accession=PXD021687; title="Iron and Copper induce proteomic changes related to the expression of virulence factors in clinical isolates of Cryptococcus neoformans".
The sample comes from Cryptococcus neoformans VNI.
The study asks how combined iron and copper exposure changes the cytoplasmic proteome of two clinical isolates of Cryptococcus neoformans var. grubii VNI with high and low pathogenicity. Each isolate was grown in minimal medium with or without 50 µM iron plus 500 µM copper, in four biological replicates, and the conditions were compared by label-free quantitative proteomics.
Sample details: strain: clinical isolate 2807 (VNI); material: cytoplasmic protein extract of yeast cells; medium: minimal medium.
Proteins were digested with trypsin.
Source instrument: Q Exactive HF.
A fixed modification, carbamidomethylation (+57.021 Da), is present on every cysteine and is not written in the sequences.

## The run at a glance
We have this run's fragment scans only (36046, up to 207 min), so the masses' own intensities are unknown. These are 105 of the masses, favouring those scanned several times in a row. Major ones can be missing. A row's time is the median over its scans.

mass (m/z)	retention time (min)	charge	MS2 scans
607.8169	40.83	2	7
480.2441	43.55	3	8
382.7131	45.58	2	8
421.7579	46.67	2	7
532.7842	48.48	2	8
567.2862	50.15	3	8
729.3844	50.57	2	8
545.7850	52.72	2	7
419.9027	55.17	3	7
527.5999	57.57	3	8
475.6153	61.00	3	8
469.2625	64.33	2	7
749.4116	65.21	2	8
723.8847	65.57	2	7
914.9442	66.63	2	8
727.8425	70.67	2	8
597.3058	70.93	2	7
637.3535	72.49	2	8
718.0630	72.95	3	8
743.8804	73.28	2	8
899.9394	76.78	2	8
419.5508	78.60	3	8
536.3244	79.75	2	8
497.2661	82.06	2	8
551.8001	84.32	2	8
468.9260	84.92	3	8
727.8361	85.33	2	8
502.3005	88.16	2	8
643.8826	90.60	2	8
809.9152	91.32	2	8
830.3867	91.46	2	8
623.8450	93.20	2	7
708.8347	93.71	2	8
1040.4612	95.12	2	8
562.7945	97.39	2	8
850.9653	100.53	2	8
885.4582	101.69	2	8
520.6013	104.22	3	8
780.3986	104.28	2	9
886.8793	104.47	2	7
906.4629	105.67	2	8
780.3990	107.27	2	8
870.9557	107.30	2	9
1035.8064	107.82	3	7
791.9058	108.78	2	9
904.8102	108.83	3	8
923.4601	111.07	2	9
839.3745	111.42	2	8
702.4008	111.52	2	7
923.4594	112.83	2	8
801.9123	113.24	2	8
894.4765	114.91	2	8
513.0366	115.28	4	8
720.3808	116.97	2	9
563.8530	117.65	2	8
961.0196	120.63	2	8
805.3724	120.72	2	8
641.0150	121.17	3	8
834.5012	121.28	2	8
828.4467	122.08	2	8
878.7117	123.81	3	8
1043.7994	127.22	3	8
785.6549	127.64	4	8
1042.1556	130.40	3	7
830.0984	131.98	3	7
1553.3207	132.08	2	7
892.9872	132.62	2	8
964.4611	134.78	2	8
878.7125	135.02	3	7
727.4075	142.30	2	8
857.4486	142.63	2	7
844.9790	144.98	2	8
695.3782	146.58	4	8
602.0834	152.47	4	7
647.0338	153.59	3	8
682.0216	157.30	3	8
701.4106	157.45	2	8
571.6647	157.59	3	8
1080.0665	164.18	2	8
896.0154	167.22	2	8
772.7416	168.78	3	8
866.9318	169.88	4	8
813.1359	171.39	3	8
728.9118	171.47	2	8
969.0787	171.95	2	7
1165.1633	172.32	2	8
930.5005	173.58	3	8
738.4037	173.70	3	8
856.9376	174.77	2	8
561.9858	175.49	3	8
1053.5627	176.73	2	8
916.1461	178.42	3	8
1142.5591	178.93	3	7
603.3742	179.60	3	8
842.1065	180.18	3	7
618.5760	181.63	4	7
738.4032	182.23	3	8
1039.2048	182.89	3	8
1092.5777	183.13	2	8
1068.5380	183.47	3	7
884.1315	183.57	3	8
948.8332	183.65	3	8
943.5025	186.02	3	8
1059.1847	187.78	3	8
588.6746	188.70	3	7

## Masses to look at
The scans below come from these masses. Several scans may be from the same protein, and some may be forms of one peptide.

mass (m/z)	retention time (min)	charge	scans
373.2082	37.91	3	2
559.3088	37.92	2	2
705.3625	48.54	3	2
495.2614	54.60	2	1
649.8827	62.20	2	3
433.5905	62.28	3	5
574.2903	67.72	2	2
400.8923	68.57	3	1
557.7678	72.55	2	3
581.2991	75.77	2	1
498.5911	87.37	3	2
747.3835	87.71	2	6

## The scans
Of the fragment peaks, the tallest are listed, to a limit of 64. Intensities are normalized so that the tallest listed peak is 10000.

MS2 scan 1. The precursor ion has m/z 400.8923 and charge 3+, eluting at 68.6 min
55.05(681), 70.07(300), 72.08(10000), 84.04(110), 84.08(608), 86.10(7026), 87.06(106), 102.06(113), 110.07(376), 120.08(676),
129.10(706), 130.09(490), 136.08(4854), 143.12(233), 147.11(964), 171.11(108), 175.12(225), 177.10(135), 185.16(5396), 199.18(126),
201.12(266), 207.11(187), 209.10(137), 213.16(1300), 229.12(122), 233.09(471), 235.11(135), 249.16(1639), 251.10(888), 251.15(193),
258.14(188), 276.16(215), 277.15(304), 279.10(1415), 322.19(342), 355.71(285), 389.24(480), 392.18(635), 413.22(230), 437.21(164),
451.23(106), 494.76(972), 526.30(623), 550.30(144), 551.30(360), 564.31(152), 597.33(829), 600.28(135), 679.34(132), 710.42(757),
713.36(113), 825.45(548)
Annotation: y1 147.11 | y2 276.16 | y3 389.24 | y4 526.30 | y5 597.33 | y6 710.42 | y6^2 355.71 | y7 825.45 | y7^2 413.22 | y8^2 494.76 | y9^2 551.30 | b2 213.16 | y1-H2O 129.10 | y1-NH3 130.09 | y2-H2O 258.14 | a2 185.16 | internal DL-CO 201.12 | internal AH 209.10 | internal DL 229.12 | internal LY-CO 249.16 | internal YD-CO 251.10 | internal HL 251.15 | internal LY 277.15 | internal YD 279.10 | internal LAH 322.19 | internal LYD 392.18 | internal DLAH 437.21 | internal AHLE 451.23 | immonium V 72.08 | immonium E-H2O 84.04 | immonium K-NH3 84.08 | immonium L/I 86.10 | immonium E 102.06 | immonium H 110.07 | immonium Y 136.08
Best hit: VLYDLAHLEK [0.99]
From: dTDP-4-dehydrorhamnose reductase (CNAG_03725, J9VII7)

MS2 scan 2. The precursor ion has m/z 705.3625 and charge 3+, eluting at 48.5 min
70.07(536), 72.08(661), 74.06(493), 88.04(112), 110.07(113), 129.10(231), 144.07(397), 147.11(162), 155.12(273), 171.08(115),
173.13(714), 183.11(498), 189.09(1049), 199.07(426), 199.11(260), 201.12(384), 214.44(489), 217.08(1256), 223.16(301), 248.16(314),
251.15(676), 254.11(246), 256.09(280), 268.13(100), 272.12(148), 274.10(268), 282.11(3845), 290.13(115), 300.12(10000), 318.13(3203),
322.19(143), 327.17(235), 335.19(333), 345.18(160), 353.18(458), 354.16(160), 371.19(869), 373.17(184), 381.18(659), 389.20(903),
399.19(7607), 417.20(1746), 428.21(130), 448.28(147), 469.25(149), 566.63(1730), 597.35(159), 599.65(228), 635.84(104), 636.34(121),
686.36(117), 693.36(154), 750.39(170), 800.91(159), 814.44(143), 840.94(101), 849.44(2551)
Annotation: y1 147.11 | y1^2 74.06 | y2 248.16 | y3 335.19 | y4 448.28 | y11^2 635.84 | y12^2 686.36 | y14^2 750.39 | y15^2 800.91 | y16^2 849.44 | y17^3 599.65 | b2 217.08 | b3 318.13 | b4 417.20 | y1-H2O 129.10 | y16-NH3^2 840.94 | b2-H2O 199.07 | b3-H2O 300.12 | b4-H2O 399.19 | a1 88.04 | a2 189.09 | a3 290.13 | a4 389.20 | internal TV-CO 173.13 | internal TV-H2O 183.11 | internal PT 199.11 | internal TV 201.12 | internal PTGA 327.17 | internal PTGAT 428.21 | immonium P 70.07 | immonium V 72.08 | y11^2 13C 636.34
Best hit: DTTVPTGATPRPENTQLSTK [0.99]
From: dTDP-4-dehydrorhamnose reductase (CNAG_03725, J9VII7)

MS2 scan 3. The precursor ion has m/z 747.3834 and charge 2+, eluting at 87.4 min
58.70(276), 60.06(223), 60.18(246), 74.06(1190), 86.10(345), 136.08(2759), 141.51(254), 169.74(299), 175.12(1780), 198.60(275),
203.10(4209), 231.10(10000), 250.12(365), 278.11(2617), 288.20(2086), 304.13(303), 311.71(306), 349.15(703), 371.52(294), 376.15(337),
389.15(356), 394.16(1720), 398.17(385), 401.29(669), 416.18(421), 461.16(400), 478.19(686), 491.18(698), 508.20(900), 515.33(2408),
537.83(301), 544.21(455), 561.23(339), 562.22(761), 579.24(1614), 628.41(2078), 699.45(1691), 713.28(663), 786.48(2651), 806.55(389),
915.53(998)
Annotation: y1 175.12 | y2 288.20 | y3 401.29 | y4 515.33 | y5 628.41 | y6 699.45 | y7 786.48 | y8 915.53 | b2 231.10 | b3 394.16 | b4 508.20 | b5 579.24 | b3-H2O 376.15 | b4-NH3 491.18 | b5-H2O 561.23 | b5-NH3 562.22 | a1 74.06 | a2 203.10 | internal YN-CO 250.12 | internal YN 278.11 | internal YNA 349.15 | internal EYNA 478.19 | immonium L/I 86.10 | immonium Y 136.08
Best hit: TEYNAESAINILR [0.99]
From: dTDP-4-dehydrorhamnose reductase (CNAG_03725, J9VII7)

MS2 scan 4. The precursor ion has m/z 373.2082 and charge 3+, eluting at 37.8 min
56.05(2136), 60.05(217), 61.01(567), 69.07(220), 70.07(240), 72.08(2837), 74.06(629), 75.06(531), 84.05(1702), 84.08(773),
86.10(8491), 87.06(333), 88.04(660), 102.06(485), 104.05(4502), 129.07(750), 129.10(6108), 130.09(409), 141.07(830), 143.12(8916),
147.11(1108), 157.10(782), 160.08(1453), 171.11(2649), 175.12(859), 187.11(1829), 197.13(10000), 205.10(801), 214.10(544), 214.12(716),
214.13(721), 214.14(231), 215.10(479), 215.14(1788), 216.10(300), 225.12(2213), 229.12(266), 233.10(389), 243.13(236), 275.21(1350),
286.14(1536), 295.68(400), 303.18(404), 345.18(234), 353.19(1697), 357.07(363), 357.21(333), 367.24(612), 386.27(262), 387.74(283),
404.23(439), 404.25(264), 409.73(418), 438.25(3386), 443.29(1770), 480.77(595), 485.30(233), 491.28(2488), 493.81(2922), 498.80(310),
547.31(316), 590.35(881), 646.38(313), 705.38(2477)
Annotation: y1 147.11 | y1^2 74.06 | y2 275.21 | y3 404.25 | y4 491.28 | y5 590.35 | y5^2 295.68 | y6 705.38 | y6^2 353.19 | y7^2 409.73 | y8^2 438.25 | b2 243.13 | y1-H2O 129.10 | y1-NH3 130.09 | b2-H2O 225.12 | a1 102.06 | a2 215.14 | internal GID 286.14 | internal SEK 345.18 | immonium S 60.05 | immonium V 72.08 | immonium E-H2O 84.05 | immonium K-NH3 84.08 | immonium L/I 86.10 | immonium D 88.04
Best hit: ELGIDVSEKK [0.99]
From: dTDP-4-dehydrorhamnose reductase (CNAG_03725, J9VII7)

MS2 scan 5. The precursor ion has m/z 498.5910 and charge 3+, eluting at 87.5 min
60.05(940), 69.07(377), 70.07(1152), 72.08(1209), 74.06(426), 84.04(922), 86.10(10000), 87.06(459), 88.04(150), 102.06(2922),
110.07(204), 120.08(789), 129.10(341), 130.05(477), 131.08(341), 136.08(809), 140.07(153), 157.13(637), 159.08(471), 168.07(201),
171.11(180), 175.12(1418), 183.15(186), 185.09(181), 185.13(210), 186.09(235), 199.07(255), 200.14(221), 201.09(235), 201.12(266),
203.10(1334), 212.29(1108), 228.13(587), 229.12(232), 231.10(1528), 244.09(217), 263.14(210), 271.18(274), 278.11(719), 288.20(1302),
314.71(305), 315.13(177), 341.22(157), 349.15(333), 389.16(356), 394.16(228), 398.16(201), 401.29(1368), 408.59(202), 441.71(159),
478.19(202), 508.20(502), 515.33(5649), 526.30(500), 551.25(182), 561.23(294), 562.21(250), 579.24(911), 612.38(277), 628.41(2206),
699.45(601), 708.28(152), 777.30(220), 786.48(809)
The same neutral mass as scan 3, at another charge and at about the same time. Recurring here: scan 3's b5, y1, y2, y3, y4, y5, y6 and y7.
Annotation: y1 175.12 | y2 288.20 | y3 401.29 | y4 515.33 | y5 628.41 | y5^2 314.71 | y6 699.45 | y7 786.48 | b2 231.10 | b3 394.16 | b4 508.20 | b5 579.24 | b6 708.28 | y2-NH3 271.18 | b5-H2O 561.23 | b5-NH3 562.21 | b7-H2O 777.30 | a1 74.06 | a2 203.10 | a5 551.25 | internal SA-CO 131.08 | internal AI-CO 157.13 | internal SA 159.08 | internal AI 185.13 | internal NA 186.09 | internal IN-CO 200.14 | internal AE 201.09 | internal IN 228.13 | internal YN 278.11 | internal NAE 315.13 | internal INI 341.22 | internal YNA 349.15 | internal EYNA 478.19 | immonium S 60.05 | immonium E-H2O 84.04 | immonium L/I 86.10 | immonium N 87.06 | immonium E 102.06 | immonium Y 136.08
Best hit: TEYNAESAINILR [0.99]
From: dTDP-4-dehydrorhamnose reductase (CNAG_03725, J9VII7)

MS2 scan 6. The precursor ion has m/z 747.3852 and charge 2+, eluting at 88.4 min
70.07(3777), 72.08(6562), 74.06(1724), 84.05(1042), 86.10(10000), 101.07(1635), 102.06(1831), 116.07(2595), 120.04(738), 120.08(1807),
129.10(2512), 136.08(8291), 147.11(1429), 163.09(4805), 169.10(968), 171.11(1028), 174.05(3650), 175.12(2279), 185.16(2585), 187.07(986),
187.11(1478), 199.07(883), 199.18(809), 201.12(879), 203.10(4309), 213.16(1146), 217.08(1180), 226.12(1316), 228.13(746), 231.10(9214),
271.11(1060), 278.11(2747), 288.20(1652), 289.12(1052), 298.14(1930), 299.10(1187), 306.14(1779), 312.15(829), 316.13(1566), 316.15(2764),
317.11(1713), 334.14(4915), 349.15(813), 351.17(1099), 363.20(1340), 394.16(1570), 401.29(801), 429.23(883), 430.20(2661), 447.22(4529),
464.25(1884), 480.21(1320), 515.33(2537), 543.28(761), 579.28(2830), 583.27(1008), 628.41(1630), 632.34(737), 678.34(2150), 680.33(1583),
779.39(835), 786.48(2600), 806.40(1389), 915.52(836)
The same precursor as scan 3. Shared peaks include scan 3's b3, y1, y2, y3, y4, y5, y7 and y8.
Annotation: y1 175.12 | y2 288.20 | y3 401.29 | y4 515.33 | y5 628.41 | y7 786.48 | y8 915.52 | y11^2 632.34 | b2 231.10 | b3 394.16 | a1 74.06 | a2 203.10 | internal YNA 349.15 | immonium E-H2O 84.05 | immonium L/I 86.10 | immonium E 102.06 | immonium Y 136.08
Best hit: TEYNAESAINILR [0.99]
From: dTDP-4-dehydrorhamnose reductase (CNAG_03725, J9VII7)
Probably co-isolated: VSELGNLVSLEM(ox)GK (2+, m/z 746.39): y1 147.11 | b2 187.11 | b3 316.15 | y3 351.17 | b4 429.23 | y4 480.21 | y6 680.33 | y7 779.39

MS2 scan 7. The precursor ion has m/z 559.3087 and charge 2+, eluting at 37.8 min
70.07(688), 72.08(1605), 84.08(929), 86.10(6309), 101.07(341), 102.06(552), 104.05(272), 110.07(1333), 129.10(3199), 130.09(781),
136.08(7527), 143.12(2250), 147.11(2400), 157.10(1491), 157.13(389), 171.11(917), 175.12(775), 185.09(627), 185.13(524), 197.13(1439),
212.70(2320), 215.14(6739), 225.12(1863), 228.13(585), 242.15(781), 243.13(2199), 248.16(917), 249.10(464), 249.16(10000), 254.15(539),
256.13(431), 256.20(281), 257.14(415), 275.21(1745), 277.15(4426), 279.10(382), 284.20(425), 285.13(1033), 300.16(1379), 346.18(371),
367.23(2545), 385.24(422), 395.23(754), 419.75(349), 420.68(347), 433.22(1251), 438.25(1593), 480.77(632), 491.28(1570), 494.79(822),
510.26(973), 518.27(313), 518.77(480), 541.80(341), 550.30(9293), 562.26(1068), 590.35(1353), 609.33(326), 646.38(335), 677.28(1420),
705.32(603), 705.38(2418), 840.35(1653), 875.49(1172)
The same neutral mass as scan 4, at another charge and at about the same time. Shared peaks include scan 4's b2, y1, y2, y4, y5, y6 and y8^2.
Annotation: y1 147.11 | y2 275.21 | y4 491.28 | y5 590.35 | y6 705.38 | y8 875.49 | y8^2 438.25 | y9^2 494.79 | b2 243.13 | b3 300.16 | y1-H2O 129.10 | y1-NH3 130.09 | b2-H2O 225.12 | b4-H2O 395.23 | b5-H2O 510.26 | b6-H2O 609.33 | a1 102.06 | a2 215.14 | p-H2O^2 550.30 | internal LG-CO 143.12 | internal LG 171.11 | internal LGI 284.20 | immonium V 72.08 | immonium K-NH3 84.08 | immonium L/I 86.10
Best hit: ELGIDVSEKK [0.99]
From: dTDP-4-dehydrorhamnose reductase (CNAG_03725, J9VII7)
Probably co-isolated: YLYDESGNR (2+, m/z 558.75): y1 175.12 | b2 277.15 | y3 346.18 | y4 433.22 | y5 562.26 | y6 677.28 | y7 840.35

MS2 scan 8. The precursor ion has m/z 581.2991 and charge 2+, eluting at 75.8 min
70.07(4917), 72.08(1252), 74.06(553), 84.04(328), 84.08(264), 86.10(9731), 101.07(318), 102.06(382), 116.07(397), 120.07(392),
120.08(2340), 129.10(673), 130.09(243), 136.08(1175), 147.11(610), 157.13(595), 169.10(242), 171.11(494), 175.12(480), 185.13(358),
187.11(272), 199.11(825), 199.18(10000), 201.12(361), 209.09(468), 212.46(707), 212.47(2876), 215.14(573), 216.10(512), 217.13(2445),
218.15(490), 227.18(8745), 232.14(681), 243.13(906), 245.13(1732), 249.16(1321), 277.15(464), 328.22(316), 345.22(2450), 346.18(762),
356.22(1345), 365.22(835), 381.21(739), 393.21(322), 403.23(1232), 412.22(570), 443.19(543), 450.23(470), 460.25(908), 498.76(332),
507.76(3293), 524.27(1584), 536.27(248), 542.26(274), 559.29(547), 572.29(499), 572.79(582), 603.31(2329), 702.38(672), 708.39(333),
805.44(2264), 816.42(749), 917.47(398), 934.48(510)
Annotation: y1 175.12 | y2 232.14 | y3 345.22 | y4 460.25 | y5 603.31 | y6 702.38 | y7 816.42 | y8 917.47 | y9^2 507.76 | b2 245.13 | b3 346.18 | b5 559.29 | y8-H2O^2 450.23 | y9-H2O^2 498.76 | b4-NH3 443.19 | b5-NH3 542.26 | a2 217.13 | p-H2O^2 572.29 | p-NH3^2 572.79 | internal IG 171.11 | internal PT 199.11 | internal VE(me)-CO 215.14 | internal TN 216.10 | internal VE(me) 243.13 | internal PTNV 412.22 | immonium P 70.07 | immonium V 72.08 | immonium T 74.06 | immonium L/I 86.10 | immonium F 120.08
Best hit: FPTNVE(me)DIGR [0.90]
From: dTDP-4-dehydrorhamnose reductase (CNAG_03725, J9VII7)

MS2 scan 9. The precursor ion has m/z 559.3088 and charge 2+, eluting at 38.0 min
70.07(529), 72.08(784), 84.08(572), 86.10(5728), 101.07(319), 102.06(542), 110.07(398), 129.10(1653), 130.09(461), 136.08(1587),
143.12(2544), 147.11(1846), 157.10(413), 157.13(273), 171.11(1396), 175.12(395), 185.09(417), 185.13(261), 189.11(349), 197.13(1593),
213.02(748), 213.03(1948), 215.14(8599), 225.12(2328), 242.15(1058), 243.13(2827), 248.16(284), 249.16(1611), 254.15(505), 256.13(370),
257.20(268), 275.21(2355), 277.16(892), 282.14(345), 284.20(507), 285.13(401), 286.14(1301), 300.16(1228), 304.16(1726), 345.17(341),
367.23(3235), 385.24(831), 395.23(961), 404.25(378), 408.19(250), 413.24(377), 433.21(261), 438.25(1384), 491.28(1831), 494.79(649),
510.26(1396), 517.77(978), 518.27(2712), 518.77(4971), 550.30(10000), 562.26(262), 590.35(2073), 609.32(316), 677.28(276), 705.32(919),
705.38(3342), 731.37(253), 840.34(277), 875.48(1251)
The same precursor as scan 7 and at about the same time. The peaks in common include scan 7's y1, y2, y4, y5, y6, y8, y8^2 and y9^2.
Annotation: y1 147.11 | y2 275.21 | y3 404.25 | y4 491.28 | y5 590.35 | y6 705.38 | y8 875.48 | y8^2 438.25 | y9^2 494.79 | b2 243.13 | b3 300.16 | b4 413.24 | y1-H2O 129.10 | y1-NH3 130.09 | y2-H2O 257.20 | b2-H2O 225.12 | b3-H2O 282.14 | b4-H2O 395.23 | b5-H2O 510.26 | b6-H2O 609.32 | a1 102.06 | a2 215.14 | a4 385.24 | p-H2O^2 550.30 | internal LG-CO 143.12 | internal LG 171.11 | internal LGI 284.20 | internal GID 286.14 | internal SEK 345.17 | immonium V 72.08 | immonium K-NH3 84.08 | immonium L/I 86.10
Best hit: ELGIDVSEKK [0.99]
From: dTDP-4-dehydrorhamnose reductase (CNAG_03725, J9VII7)

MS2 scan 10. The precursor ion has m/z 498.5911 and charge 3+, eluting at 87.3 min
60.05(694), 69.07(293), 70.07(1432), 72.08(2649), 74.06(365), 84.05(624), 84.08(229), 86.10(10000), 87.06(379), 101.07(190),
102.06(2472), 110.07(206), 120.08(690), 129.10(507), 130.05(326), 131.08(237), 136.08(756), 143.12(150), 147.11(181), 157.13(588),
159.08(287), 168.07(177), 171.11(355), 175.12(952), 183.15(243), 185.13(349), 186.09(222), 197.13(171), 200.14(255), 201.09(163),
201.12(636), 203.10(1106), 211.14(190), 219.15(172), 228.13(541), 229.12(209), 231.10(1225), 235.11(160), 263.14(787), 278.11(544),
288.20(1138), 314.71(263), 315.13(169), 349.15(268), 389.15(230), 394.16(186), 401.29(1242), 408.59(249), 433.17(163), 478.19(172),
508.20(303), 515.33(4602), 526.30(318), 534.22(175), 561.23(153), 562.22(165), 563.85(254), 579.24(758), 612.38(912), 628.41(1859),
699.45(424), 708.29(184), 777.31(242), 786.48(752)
Same precursor as scan 5 and at about the same time. The peaks in common include scan 5's y1, y2, y3, y4, y5, y5^2, y6 and y7.
Annotation: y1 175.12 | y2 288.20 | y3 401.29 | y4 515.33 | y5 628.41 | y5^2 314.71 | y6 699.45 | y7 786.48 | b2 231.10 | b3 394.16 | b4 508.20 | b5 579.24 | b6 708.29 | b5-H2O 561.23 | b5-NH3 562.22 | b7-H2O 777.31 | a1 74.06 | a2 203.10 | internal SA-CO 131.08 | internal AI-CO 157.13 | internal SA 159.08 | internal AI 185.13 | internal NA 186.09 | internal IN-CO 200.14 | internal AE 201.09 | internal IN 228.13 | internal YN 278.11 | internal NAE 315.13 | internal YNA 349.15 | internal EYNA 478.19 | immonium S 60.05 | immonium E-H2O 84.05 | immonium L/I 86.10 | immonium N 87.06 | immonium E 102.06 | immonium Y 136.08
Best hit: TEYNAESAINILR [0.99]
From: dTDP-4-dehydrorhamnose reductase (CNAG_03725, J9VII7)

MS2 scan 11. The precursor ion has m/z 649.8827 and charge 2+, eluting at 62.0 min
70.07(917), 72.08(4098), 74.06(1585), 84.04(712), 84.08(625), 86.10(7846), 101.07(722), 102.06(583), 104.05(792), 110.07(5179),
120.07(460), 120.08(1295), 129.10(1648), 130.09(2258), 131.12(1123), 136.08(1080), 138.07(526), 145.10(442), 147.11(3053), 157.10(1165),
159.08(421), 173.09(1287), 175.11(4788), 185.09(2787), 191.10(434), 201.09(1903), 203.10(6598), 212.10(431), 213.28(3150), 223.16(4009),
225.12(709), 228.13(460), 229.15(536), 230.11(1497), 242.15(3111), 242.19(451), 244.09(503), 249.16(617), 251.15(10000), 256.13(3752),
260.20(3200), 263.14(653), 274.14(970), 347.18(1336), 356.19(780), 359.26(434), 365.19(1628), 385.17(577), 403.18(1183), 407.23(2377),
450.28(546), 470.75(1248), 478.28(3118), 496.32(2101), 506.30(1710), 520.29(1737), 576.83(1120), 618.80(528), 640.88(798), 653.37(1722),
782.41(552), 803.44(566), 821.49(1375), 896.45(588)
Annotation: y1 147.11 | y2 260.20 | y3 359.26 | y4 496.32 | y7 821.49 | b2 251.15 | b3 365.19 | b4 478.28 | b7 803.44 | b8^2 470.75 | b9^2 520.29 | b10^2 576.83 | y1-H2O 129.10 | y1-NH3 130.09 | y2-H2O 242.19 | b3-H2O 347.18 | a2 223.16 | a4 450.28 | p-H2O^2 640.88 | internal LN 228.13 | immonium P 70.07 | immonium V 72.08 | immonium K-NH3 84.08 | immonium L/I 86.10 | immonium H 110.07
Best hit: HLNLPIDHVIK [0.99]
From: dTDP-4-dehydrorhamnose reductase (CNAG_03725, J9VII7)

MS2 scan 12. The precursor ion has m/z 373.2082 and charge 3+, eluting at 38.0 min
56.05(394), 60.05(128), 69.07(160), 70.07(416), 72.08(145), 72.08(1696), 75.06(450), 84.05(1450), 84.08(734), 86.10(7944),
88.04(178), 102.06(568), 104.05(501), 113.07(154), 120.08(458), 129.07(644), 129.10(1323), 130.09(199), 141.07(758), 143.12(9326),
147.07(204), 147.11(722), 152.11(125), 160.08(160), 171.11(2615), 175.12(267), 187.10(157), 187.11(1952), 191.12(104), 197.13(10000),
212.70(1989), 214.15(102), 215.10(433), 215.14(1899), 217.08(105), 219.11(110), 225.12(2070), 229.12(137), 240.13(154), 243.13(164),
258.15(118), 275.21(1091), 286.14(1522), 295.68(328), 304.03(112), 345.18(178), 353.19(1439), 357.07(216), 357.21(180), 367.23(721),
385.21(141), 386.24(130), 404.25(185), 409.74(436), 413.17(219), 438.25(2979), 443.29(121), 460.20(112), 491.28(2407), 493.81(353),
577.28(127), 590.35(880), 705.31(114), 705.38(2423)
The same precursor as scan 4 and at about the same time. Shared peaks include that scan's y3, y4, y5, y5^2, y6, y6^2, y7^2 and y8^2.
Annotation: y1 147.11 | y2 275.21 | y3 404.25 | y4 491.28 | y5 590.35 | y5^2 295.68 | y6 705.38 | y6^2 353.19 | y7^2 409.74 | y8^2 438.25 | b2 243.13 | y1-H2O 129.10 | y1-NH3 130.09 | y3-H2O 386.24 | b2-H2O 225.12 | a1 102.06 | a2 215.14 | internal LG-CO 143.12 | internal LG 171.11 | internal VS 187.11 | internal DV 215.10 | internal SE 217.08 | internal ID 229.12 | internal EK-H2O 240.13 | internal EK 258.15 | internal GID 286.14 | internal SEK 345.18 | internal GIDV 385.21 | immonium S 60.05 | immonium V 72.08 | immonium E-H2O 84.05 | immonium K-NH3 84.08 | immonium L/I 86.10 | immonium D 88.04
Best hit: ELGIDVSEKK [0.99]
From: dTDP-4-dehydrorhamnose reductase (CNAG_03725, J9VII7)

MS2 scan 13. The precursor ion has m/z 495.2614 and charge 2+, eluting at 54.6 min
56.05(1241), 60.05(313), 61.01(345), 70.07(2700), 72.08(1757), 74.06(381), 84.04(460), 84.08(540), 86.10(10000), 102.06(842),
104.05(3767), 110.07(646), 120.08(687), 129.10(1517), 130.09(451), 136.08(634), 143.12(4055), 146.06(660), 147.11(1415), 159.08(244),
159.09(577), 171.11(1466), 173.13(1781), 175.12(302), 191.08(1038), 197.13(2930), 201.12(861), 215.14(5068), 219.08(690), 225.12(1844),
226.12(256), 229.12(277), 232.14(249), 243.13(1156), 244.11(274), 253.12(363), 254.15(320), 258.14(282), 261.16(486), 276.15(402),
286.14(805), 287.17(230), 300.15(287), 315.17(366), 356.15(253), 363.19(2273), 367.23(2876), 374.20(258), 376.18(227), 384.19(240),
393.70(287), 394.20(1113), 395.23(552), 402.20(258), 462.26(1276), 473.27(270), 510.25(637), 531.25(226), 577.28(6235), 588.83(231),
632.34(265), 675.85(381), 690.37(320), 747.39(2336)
Relative to scan 4, the neutral mass is about 128.09 Da lighter. The peaks in common include scan 4's b2 and y1. Moved by the same mass, divided by the ion's charge: scan 4's y3 to 276.15 (y2 here), y4 to 363.19 (y3 here), y5 to 462.26 (y4 here), y6 to 577.28 (y5 here), y8^2 to 374.20 (y7^2 here).
Annotation: y1 147.11 | y2 276.15 | y3 363.19 | y4 462.26 | y5 577.28 | y6 690.37 | y7 747.39 | y7^2 374.20 | b2 243.13 | b3 300.15 | y1-H2O 129.10 | y1-NH3 130.09 | y2-H2O 258.14 | b2-H2O 225.12 | b4-H2O 395.23 | b5-H2O 510.25 | a1 102.06 | a2 215.14 | internal LG-CO 143.12 | internal LG 171.11 | internal ID-CO 201.12 | internal ID 229.12 | internal GID 286.14 | immonium S 60.05 | immonium V 72.08 | immonium E-H2O 84.04 | immonium K-NH3 84.08 | immonium L/I 86.10
Best hit: ELGIDVSEK [0.99]
From: dTDP-4-dehydrorhamnose reductase (CNAG_03725, J9VII7)

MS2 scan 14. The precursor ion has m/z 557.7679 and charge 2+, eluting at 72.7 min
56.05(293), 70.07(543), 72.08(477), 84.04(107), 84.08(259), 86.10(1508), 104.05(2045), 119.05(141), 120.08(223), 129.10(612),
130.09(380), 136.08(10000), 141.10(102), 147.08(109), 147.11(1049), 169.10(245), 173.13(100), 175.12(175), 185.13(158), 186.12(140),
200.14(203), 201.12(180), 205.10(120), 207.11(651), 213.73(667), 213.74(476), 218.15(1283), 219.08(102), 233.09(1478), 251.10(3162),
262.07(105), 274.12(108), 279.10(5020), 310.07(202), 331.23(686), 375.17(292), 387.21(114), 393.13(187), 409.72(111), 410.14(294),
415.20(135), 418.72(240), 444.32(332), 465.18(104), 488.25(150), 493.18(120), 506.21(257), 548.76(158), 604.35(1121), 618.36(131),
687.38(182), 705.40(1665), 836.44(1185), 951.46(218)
Annotation: y1 147.11 | y2 218.15 | y3 331.23 | y4 444.32 | y5 604.35 | y6 705.40 | y7 836.44 | y7^2 418.72 | y8 951.46 | b2 279.10 | b3 410.14 | y1-H2O 129.10 | y1-NH3 130.09 | y2-H2O 200.14 | y2-NH3 201.12 | y6-H2O 687.38 | y7-H2O^2 409.72 | b4-H2O 493.18 | a2 251.10 | p-H2O^2 548.76 | internal IA 185.13 | internal CI 274.12 | internal TCI 375.17 | internal CII 387.21 | internal MTC 393.13 | internal TCII 488.25 | internal MTCI 506.21 | immonium K-NH3 84.08 | immonium L/I 86.10 | immonium M 104.05 | immonium Y 136.08
Best hit: YDMTCIIAK [0.99]
From: dTDP-4-dehydrorhamnose reductase (CNAG_03725, J9VII7)

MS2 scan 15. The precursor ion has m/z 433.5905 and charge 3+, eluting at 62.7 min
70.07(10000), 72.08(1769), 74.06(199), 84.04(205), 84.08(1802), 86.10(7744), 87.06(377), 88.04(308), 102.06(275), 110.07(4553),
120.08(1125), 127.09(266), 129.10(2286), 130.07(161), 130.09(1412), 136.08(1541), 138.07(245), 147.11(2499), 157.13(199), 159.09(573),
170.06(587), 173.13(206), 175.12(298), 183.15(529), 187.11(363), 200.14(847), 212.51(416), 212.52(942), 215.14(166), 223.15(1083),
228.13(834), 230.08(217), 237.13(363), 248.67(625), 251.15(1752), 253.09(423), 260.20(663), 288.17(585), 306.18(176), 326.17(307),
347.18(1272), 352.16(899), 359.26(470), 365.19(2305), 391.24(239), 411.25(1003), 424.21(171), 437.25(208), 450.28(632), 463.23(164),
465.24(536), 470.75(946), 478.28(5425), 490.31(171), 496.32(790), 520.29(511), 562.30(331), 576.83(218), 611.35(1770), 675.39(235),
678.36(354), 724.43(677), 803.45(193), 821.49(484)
Same neutral mass as scan 11, in a different charge state. Shared peaks include scan 11's b8^2, b9^2, b10^2, y1, y2, y3, y4 and y7.
Annotation: y1 147.11 | y1^2 74.06 | y2 260.20 | y3 359.26 | y4 496.32 | y4^2 248.67 | y5 611.35 | y5^2 306.18 | y6 724.43 | y7 821.49 | y7^2 411.25 | b2 251.15 | b3 365.19 | b4 478.28 | b5^2 288.17 | b7 803.45 | b8^2 470.75 | b9^2 520.29 | b10^2 576.83 | y1-H2O 129.10 | y1-NH3 130.09 | b3-H2O 347.18 | a2 223.15 | a4 450.28 | internal LN-CO 200.14 | internal LN 228.13 | internal HV 237.13 | internal DH 253.09 | internal PID 326.17 | internal DHV 352.16 | internal PIDH 463.23 | internal IDHV 465.24 | internal PIDHV 562.30 | internal PIDHVI 675.39 | immonium P 70.07 | immonium V 72.08 | immonium K-NH3 84.08 | immonium L/I 86.10 | immonium N 87.06 | immonium D 88.04 | immonium H 110.07
Best hit: HLNLPIDHVIK [0.99]
From: dTDP-4-dehydrorhamnose reductase (CNAG_03725, J9VII7)

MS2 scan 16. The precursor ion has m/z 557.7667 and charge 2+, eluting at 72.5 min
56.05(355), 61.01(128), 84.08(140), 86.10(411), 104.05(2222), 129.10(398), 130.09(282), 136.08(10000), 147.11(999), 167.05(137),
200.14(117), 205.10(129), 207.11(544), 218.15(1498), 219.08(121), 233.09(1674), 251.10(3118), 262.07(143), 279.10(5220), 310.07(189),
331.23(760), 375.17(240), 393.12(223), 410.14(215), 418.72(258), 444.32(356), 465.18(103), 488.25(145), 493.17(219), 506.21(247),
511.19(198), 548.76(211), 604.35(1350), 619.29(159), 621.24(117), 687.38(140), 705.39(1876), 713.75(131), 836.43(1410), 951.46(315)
Same precursor as scan 14 and at about the same time. Shared peaks include that scan's y2, y3, y4, y5, y6, y7, y7^2 and y8.
Annotation: y1 147.11 | y2 218.15 | y3 331.23 | y4 444.32 | y5 604.35 | y6 705.39 | y7 836.43 | y7^2 418.72 | y8 951.46 | b2 279.10 | b3 410.14 | b4 511.19 | y1-H2O 129.10 | y1-NH3 130.09 | y2-H2O 200.14 | y6-H2O 687.38 | b4-H2O 493.17 | a2 251.10 | p-H2O^2 548.76 | internal TCI 375.17 | internal MTC 393.12 | internal TCII 488.25 | internal MTCI 506.21 | immonium K-NH3 84.08 | immonium L/I 86.10 | immonium M 104.05 | immonium Y 136.08
Best hit: YDMTCIIAK [0.99]
From: dTDP-4-dehydrorhamnose reductase (CNAG_03725, J9VII7)

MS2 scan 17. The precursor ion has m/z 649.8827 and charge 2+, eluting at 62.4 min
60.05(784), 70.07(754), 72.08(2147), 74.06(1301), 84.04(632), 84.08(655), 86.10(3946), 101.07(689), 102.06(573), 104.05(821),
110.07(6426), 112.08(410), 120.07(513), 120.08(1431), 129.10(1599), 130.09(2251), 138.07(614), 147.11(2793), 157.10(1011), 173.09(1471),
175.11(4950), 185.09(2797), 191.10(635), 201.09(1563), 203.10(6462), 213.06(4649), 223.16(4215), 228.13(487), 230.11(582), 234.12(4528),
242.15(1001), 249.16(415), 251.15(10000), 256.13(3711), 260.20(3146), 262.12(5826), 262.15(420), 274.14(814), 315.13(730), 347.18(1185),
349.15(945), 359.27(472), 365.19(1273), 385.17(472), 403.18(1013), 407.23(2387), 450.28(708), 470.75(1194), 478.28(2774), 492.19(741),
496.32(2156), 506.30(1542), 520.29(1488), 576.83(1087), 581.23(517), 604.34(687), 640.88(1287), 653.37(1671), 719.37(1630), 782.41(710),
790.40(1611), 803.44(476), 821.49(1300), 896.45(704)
The same precursor as scan 11 and at about the same time. The peaks in common include scan 11's b8^2, b9^2, b10^2, y1, y2, y3, y4 and y7.
Annotation: y1 147.11 | y2 260.20 | y3 359.27 | y4 496.32 | y7 821.49 | b2 251.15 | b3 365.19 | b4 478.28 | b7 803.44 | b8^2 470.75 | b9^2 520.29 | b10^2 576.83 | y1-H2O 129.10 | y1-NH3 130.09 | b3-H2O 347.18 | a2 223.16 | a4 450.28 | p-H2O^2 640.88 | internal LN 228.13 | immonium P 70.07 | immonium V 72.08 | immonium K-NH3 84.08 | immonium L/I 86.10 | immonium H 110.07
Best hit: HLNLPIDHVIK [0.99]
From: dTDP-4-dehydrorhamnose reductase (CNAG_03725, J9VII7)

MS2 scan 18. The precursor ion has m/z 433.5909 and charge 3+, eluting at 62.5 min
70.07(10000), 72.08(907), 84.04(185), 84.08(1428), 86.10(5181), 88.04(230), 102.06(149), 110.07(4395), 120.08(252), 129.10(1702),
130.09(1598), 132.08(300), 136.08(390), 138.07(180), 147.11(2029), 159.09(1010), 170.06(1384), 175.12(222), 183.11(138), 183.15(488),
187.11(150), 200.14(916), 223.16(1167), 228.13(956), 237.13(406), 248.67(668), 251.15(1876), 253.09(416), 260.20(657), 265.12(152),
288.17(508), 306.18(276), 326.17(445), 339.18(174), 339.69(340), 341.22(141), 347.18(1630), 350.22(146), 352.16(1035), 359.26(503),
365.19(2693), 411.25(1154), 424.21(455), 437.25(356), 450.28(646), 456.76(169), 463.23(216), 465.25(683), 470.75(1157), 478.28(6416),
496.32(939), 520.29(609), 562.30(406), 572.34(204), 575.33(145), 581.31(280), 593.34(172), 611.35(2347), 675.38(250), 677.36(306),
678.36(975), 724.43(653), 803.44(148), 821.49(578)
Same neutral mass as scan 11, at another charge and at about the same time. The peaks in common include scan 11's b7, b8^2, b9^2, y1, y2, y3, y4 and y7.
Annotation: y1 147.11 | y2 260.20 | y3 359.26 | y4 496.32 | y4^2 248.67 | y5 611.35 | y5^2 306.18 | y6 724.43 | y7 821.49 | y7^2 411.25 | b2 251.15 | b3 365.19 | b4 478.28 | b5 575.33 | b5^2 288.17 | b7 803.44 | b8^2 470.75 | b9^2 520.29 | y1-H2O 129.10 | y1-NH3 130.09 | y5-H2O 593.34 | b3-H2O 347.18 | a2 223.16 | a4 450.28 | internal LN-CO 200.14 | internal LN 228.13 | internal HV 237.13 | internal DH 253.09 | internal PID 326.17 | internal LNL 341.22 | internal HVI 350.22 | internal DHV 352.16 | internal PIDH 463.23 | internal IDHV 465.25 | internal PIDHV 562.30 | internal PIDHVI 675.38 | immonium P 70.07 | immonium V 72.08 | immonium K-NH3 84.08 | immonium L/I 86.10 | immonium D 88.04 | immonium H 110.07
Best hit: HLNLPIDHVIK [0.99]
From: dTDP-4-dehydrorhamnose reductase (CNAG_03725, J9VII7)

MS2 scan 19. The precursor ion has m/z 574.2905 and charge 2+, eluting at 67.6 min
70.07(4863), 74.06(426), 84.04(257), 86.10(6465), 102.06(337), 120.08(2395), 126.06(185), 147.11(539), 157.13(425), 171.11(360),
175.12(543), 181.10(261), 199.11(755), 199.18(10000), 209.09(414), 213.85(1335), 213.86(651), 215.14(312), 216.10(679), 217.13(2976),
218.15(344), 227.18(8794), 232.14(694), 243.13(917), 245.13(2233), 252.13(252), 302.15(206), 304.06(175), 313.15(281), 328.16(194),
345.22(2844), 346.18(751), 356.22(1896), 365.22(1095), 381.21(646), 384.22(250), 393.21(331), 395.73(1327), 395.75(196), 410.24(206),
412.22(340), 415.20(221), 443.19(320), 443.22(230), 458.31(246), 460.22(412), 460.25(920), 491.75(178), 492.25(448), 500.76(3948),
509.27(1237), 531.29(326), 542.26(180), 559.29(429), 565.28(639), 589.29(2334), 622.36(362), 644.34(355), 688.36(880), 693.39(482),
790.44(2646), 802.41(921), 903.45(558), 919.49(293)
Relative to scan 8, this peptide measures about 14.02 Da lighter. Shared peaks include that scan's b2, b3, b5, y1, y2, y3 and y4. Moved by the same mass, divided by the ion's charge: that scan's y5 to 589.29, y6 to 688.36, y7 to 802.41, y8 to 903.45, y9^2 to 500.76.
Annotation: y1 175.12 | y2 232.14 | y3 345.22 | y4 460.25 | y5 589.29 | y6 688.36 | y7 802.41 | y8 903.45 | y9^2 500.76 | b2 245.13 | b3 346.18 | b4 460.22 | b5 559.29 | y4-NH3 443.22 | y9-H2O^2 491.75 | y9-NH3^2 492.25 | b3-H2O 328.16 | b4-NH3 443.19 | b5-NH3 542.26 | a2 217.13 | a5 531.29 | p-H2O^2 565.28 | internal IG 171.11 | internal PT-H2O 181.10 | internal PT 199.11 | internal TN 216.10 | internal PTN 313.15 | internal PTNV 412.22 | immonium P 70.07 | immonium T 74.06 | immonium E-H2O 84.04 | immonium L/I 86.10 | immonium E 102.06 | immonium F 120.08
Best hit: FPTNVEDIGR [0.99]
From: dTDP-4-dehydrorhamnose reductase (CNAG_03725, J9VII7)
Probably co-isolated: LLEPAIQYAK (2+, m/z 573.33): y1 147.11 | y2 218.15 | b2 227.18 | b3 356.22 | y3 381.21 | y4 509.27 | y5 622.36 | y6 693.39 | y7 790.44 | y8 919.49

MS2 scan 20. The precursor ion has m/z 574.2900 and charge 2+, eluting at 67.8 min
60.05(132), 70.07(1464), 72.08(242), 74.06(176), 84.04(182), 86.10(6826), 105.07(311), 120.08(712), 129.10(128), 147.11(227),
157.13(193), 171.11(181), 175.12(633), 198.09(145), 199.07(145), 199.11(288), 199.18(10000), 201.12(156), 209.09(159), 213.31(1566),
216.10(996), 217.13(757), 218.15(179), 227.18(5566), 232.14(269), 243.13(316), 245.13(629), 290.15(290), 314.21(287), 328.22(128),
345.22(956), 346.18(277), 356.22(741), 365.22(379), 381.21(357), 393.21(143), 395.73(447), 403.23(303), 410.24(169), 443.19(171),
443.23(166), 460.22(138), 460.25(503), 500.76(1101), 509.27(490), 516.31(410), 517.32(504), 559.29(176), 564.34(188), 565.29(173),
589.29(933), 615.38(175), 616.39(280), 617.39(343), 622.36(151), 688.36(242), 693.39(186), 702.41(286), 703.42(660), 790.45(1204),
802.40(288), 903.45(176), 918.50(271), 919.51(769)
Same precursor as scan 19 and at about the same time. Shared peaks include scan 19's y2, y3, y4, y5, y6, y7, y8 and y9^2.
Annotation: y1 175.12 | y2 232.14 | y3 345.22 | y4 460.25 | y5 589.29 | y6 688.36 | y7 802.40 | y8 903.45 | y9^2 500.76 | b2 245.13 | b3 346.18 | b4 460.22 | b5 559.29 | y4-NH3 443.23 | b4-NH3 443.19 | a2 217.13 | p-H2O^2 565.29 | immonium P 70.07 | immonium V 72.08 | immonium T 74.06 | immonium E-H2O 84.04 | immonium L/I 86.10 | immonium F 120.08
Best hit: FPTNVEDIGR [0.99]
From: dTDP-4-dehydrorhamnose reductase (CNAG_03725, J9VII7)
Probably co-isolated: LLEPAIQYAK (2+, m/z 573.33): y1 147.11 | y2 218.15 | b2 227.18 | b3 356.22 | y3 381.21 | y4 509.27 | y5 622.36 | y6 693.39 | y7 790.45

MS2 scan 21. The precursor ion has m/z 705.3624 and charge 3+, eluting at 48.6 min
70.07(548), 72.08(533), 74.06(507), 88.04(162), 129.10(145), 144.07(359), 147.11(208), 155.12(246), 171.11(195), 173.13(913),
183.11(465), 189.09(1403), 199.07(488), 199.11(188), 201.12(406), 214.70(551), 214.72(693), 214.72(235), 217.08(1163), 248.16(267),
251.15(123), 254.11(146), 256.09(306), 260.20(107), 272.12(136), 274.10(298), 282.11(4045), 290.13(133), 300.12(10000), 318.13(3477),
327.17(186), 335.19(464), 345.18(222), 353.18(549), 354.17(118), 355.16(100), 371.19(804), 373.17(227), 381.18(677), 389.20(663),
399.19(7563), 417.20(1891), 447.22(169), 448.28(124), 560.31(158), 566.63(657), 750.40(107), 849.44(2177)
Same precursor as scan 2 and at about the same time. Shared peaks include scan 2's b4, y1, y1^2, y2, y3, y4, y14^2 and y16^2.
Annotation: y1 147.11 | y1^2 74.06 | y2 248.16 | y3 335.19 | y4 448.28 | y14^2 750.40 | y16^2 849.44 | b2 217.08 | b3 318.13 | b4 417.20 | y1-H2O 129.10 | b2-H2O 199.07 | b3-H2O 300.12 | b4-H2O 399.19 | a1 88.04 | a2 189.09 | a3 290.13 | a4 389.20 | internal PT-CO 171.11 | internal TV-CO 173.13 | internal TV-H2O 183.11 | internal PT 199.11 | internal TV 201.12 | internal PTGA 327.17 | immonium P 70.07 | immonium V 72.08
Best hit: DTTVPTGATPRPENTQLSTK [0.90]
From: dTDP-4-dehydrorhamnose reductase (CNAG_03725, J9VII7)

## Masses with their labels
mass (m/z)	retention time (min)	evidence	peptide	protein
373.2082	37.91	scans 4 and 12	ELGIDVSEKK	dTDP-4-dehydrorhamnose reductase (J9VII7)
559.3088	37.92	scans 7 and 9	ELGIDVSEKK	dTDP-4-dehydrorhamnose reductase (J9VII7)
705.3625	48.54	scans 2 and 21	DTTVPTGATPRPENTQLSTK	dTDP-4-dehydrorhamnose reductase (J9VII7)
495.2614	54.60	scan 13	ELGIDVSEK	dTDP-4-dehydrorhamnose reductase (J9VII7)
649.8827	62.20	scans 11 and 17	HLNLPIDHVIK	dTDP-4-dehydrorhamnose reductase (J9VII7)
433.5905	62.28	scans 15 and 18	HLNLPIDHVIK	dTDP-4-dehydrorhamnose reductase (J9VII7)
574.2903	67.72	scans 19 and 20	FPTNVEDIGR	dTDP-4-dehydrorhamnose reductase (J9VII7)
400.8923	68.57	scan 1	VLYDLAHLEK	dTDP-4-dehydrorhamnose reductase (J9VII7)
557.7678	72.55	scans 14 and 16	YDMTCIIAK	dTDP-4-dehydrorhamnose reductase (J9VII7)
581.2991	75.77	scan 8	FPTNVE(me)DIGR	dTDP-4-dehydrorhamnose reductase (J9VII7)
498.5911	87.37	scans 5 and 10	TEYNAESAINILR	dTDP-4-dehydrorhamnose reductase (J9VII7)
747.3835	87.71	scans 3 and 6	TEYNAESAINILR	dTDP-4-dehydrorhamnose reductase (J9VII7)

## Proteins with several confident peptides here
- Scans 1, 2, 3, 4, 5, 6, 7, 8, 9, 10, 11, 12, 13, 14, 15, 16, 17, 18, 19, 20 and 21: 8 peptides of dTDP-4-dehydrorhamnose reductase (CNAG_03725, J9VII7). These scans cover residues 169-181, 201-220, 238-277 and 281-290 of its 303 residues.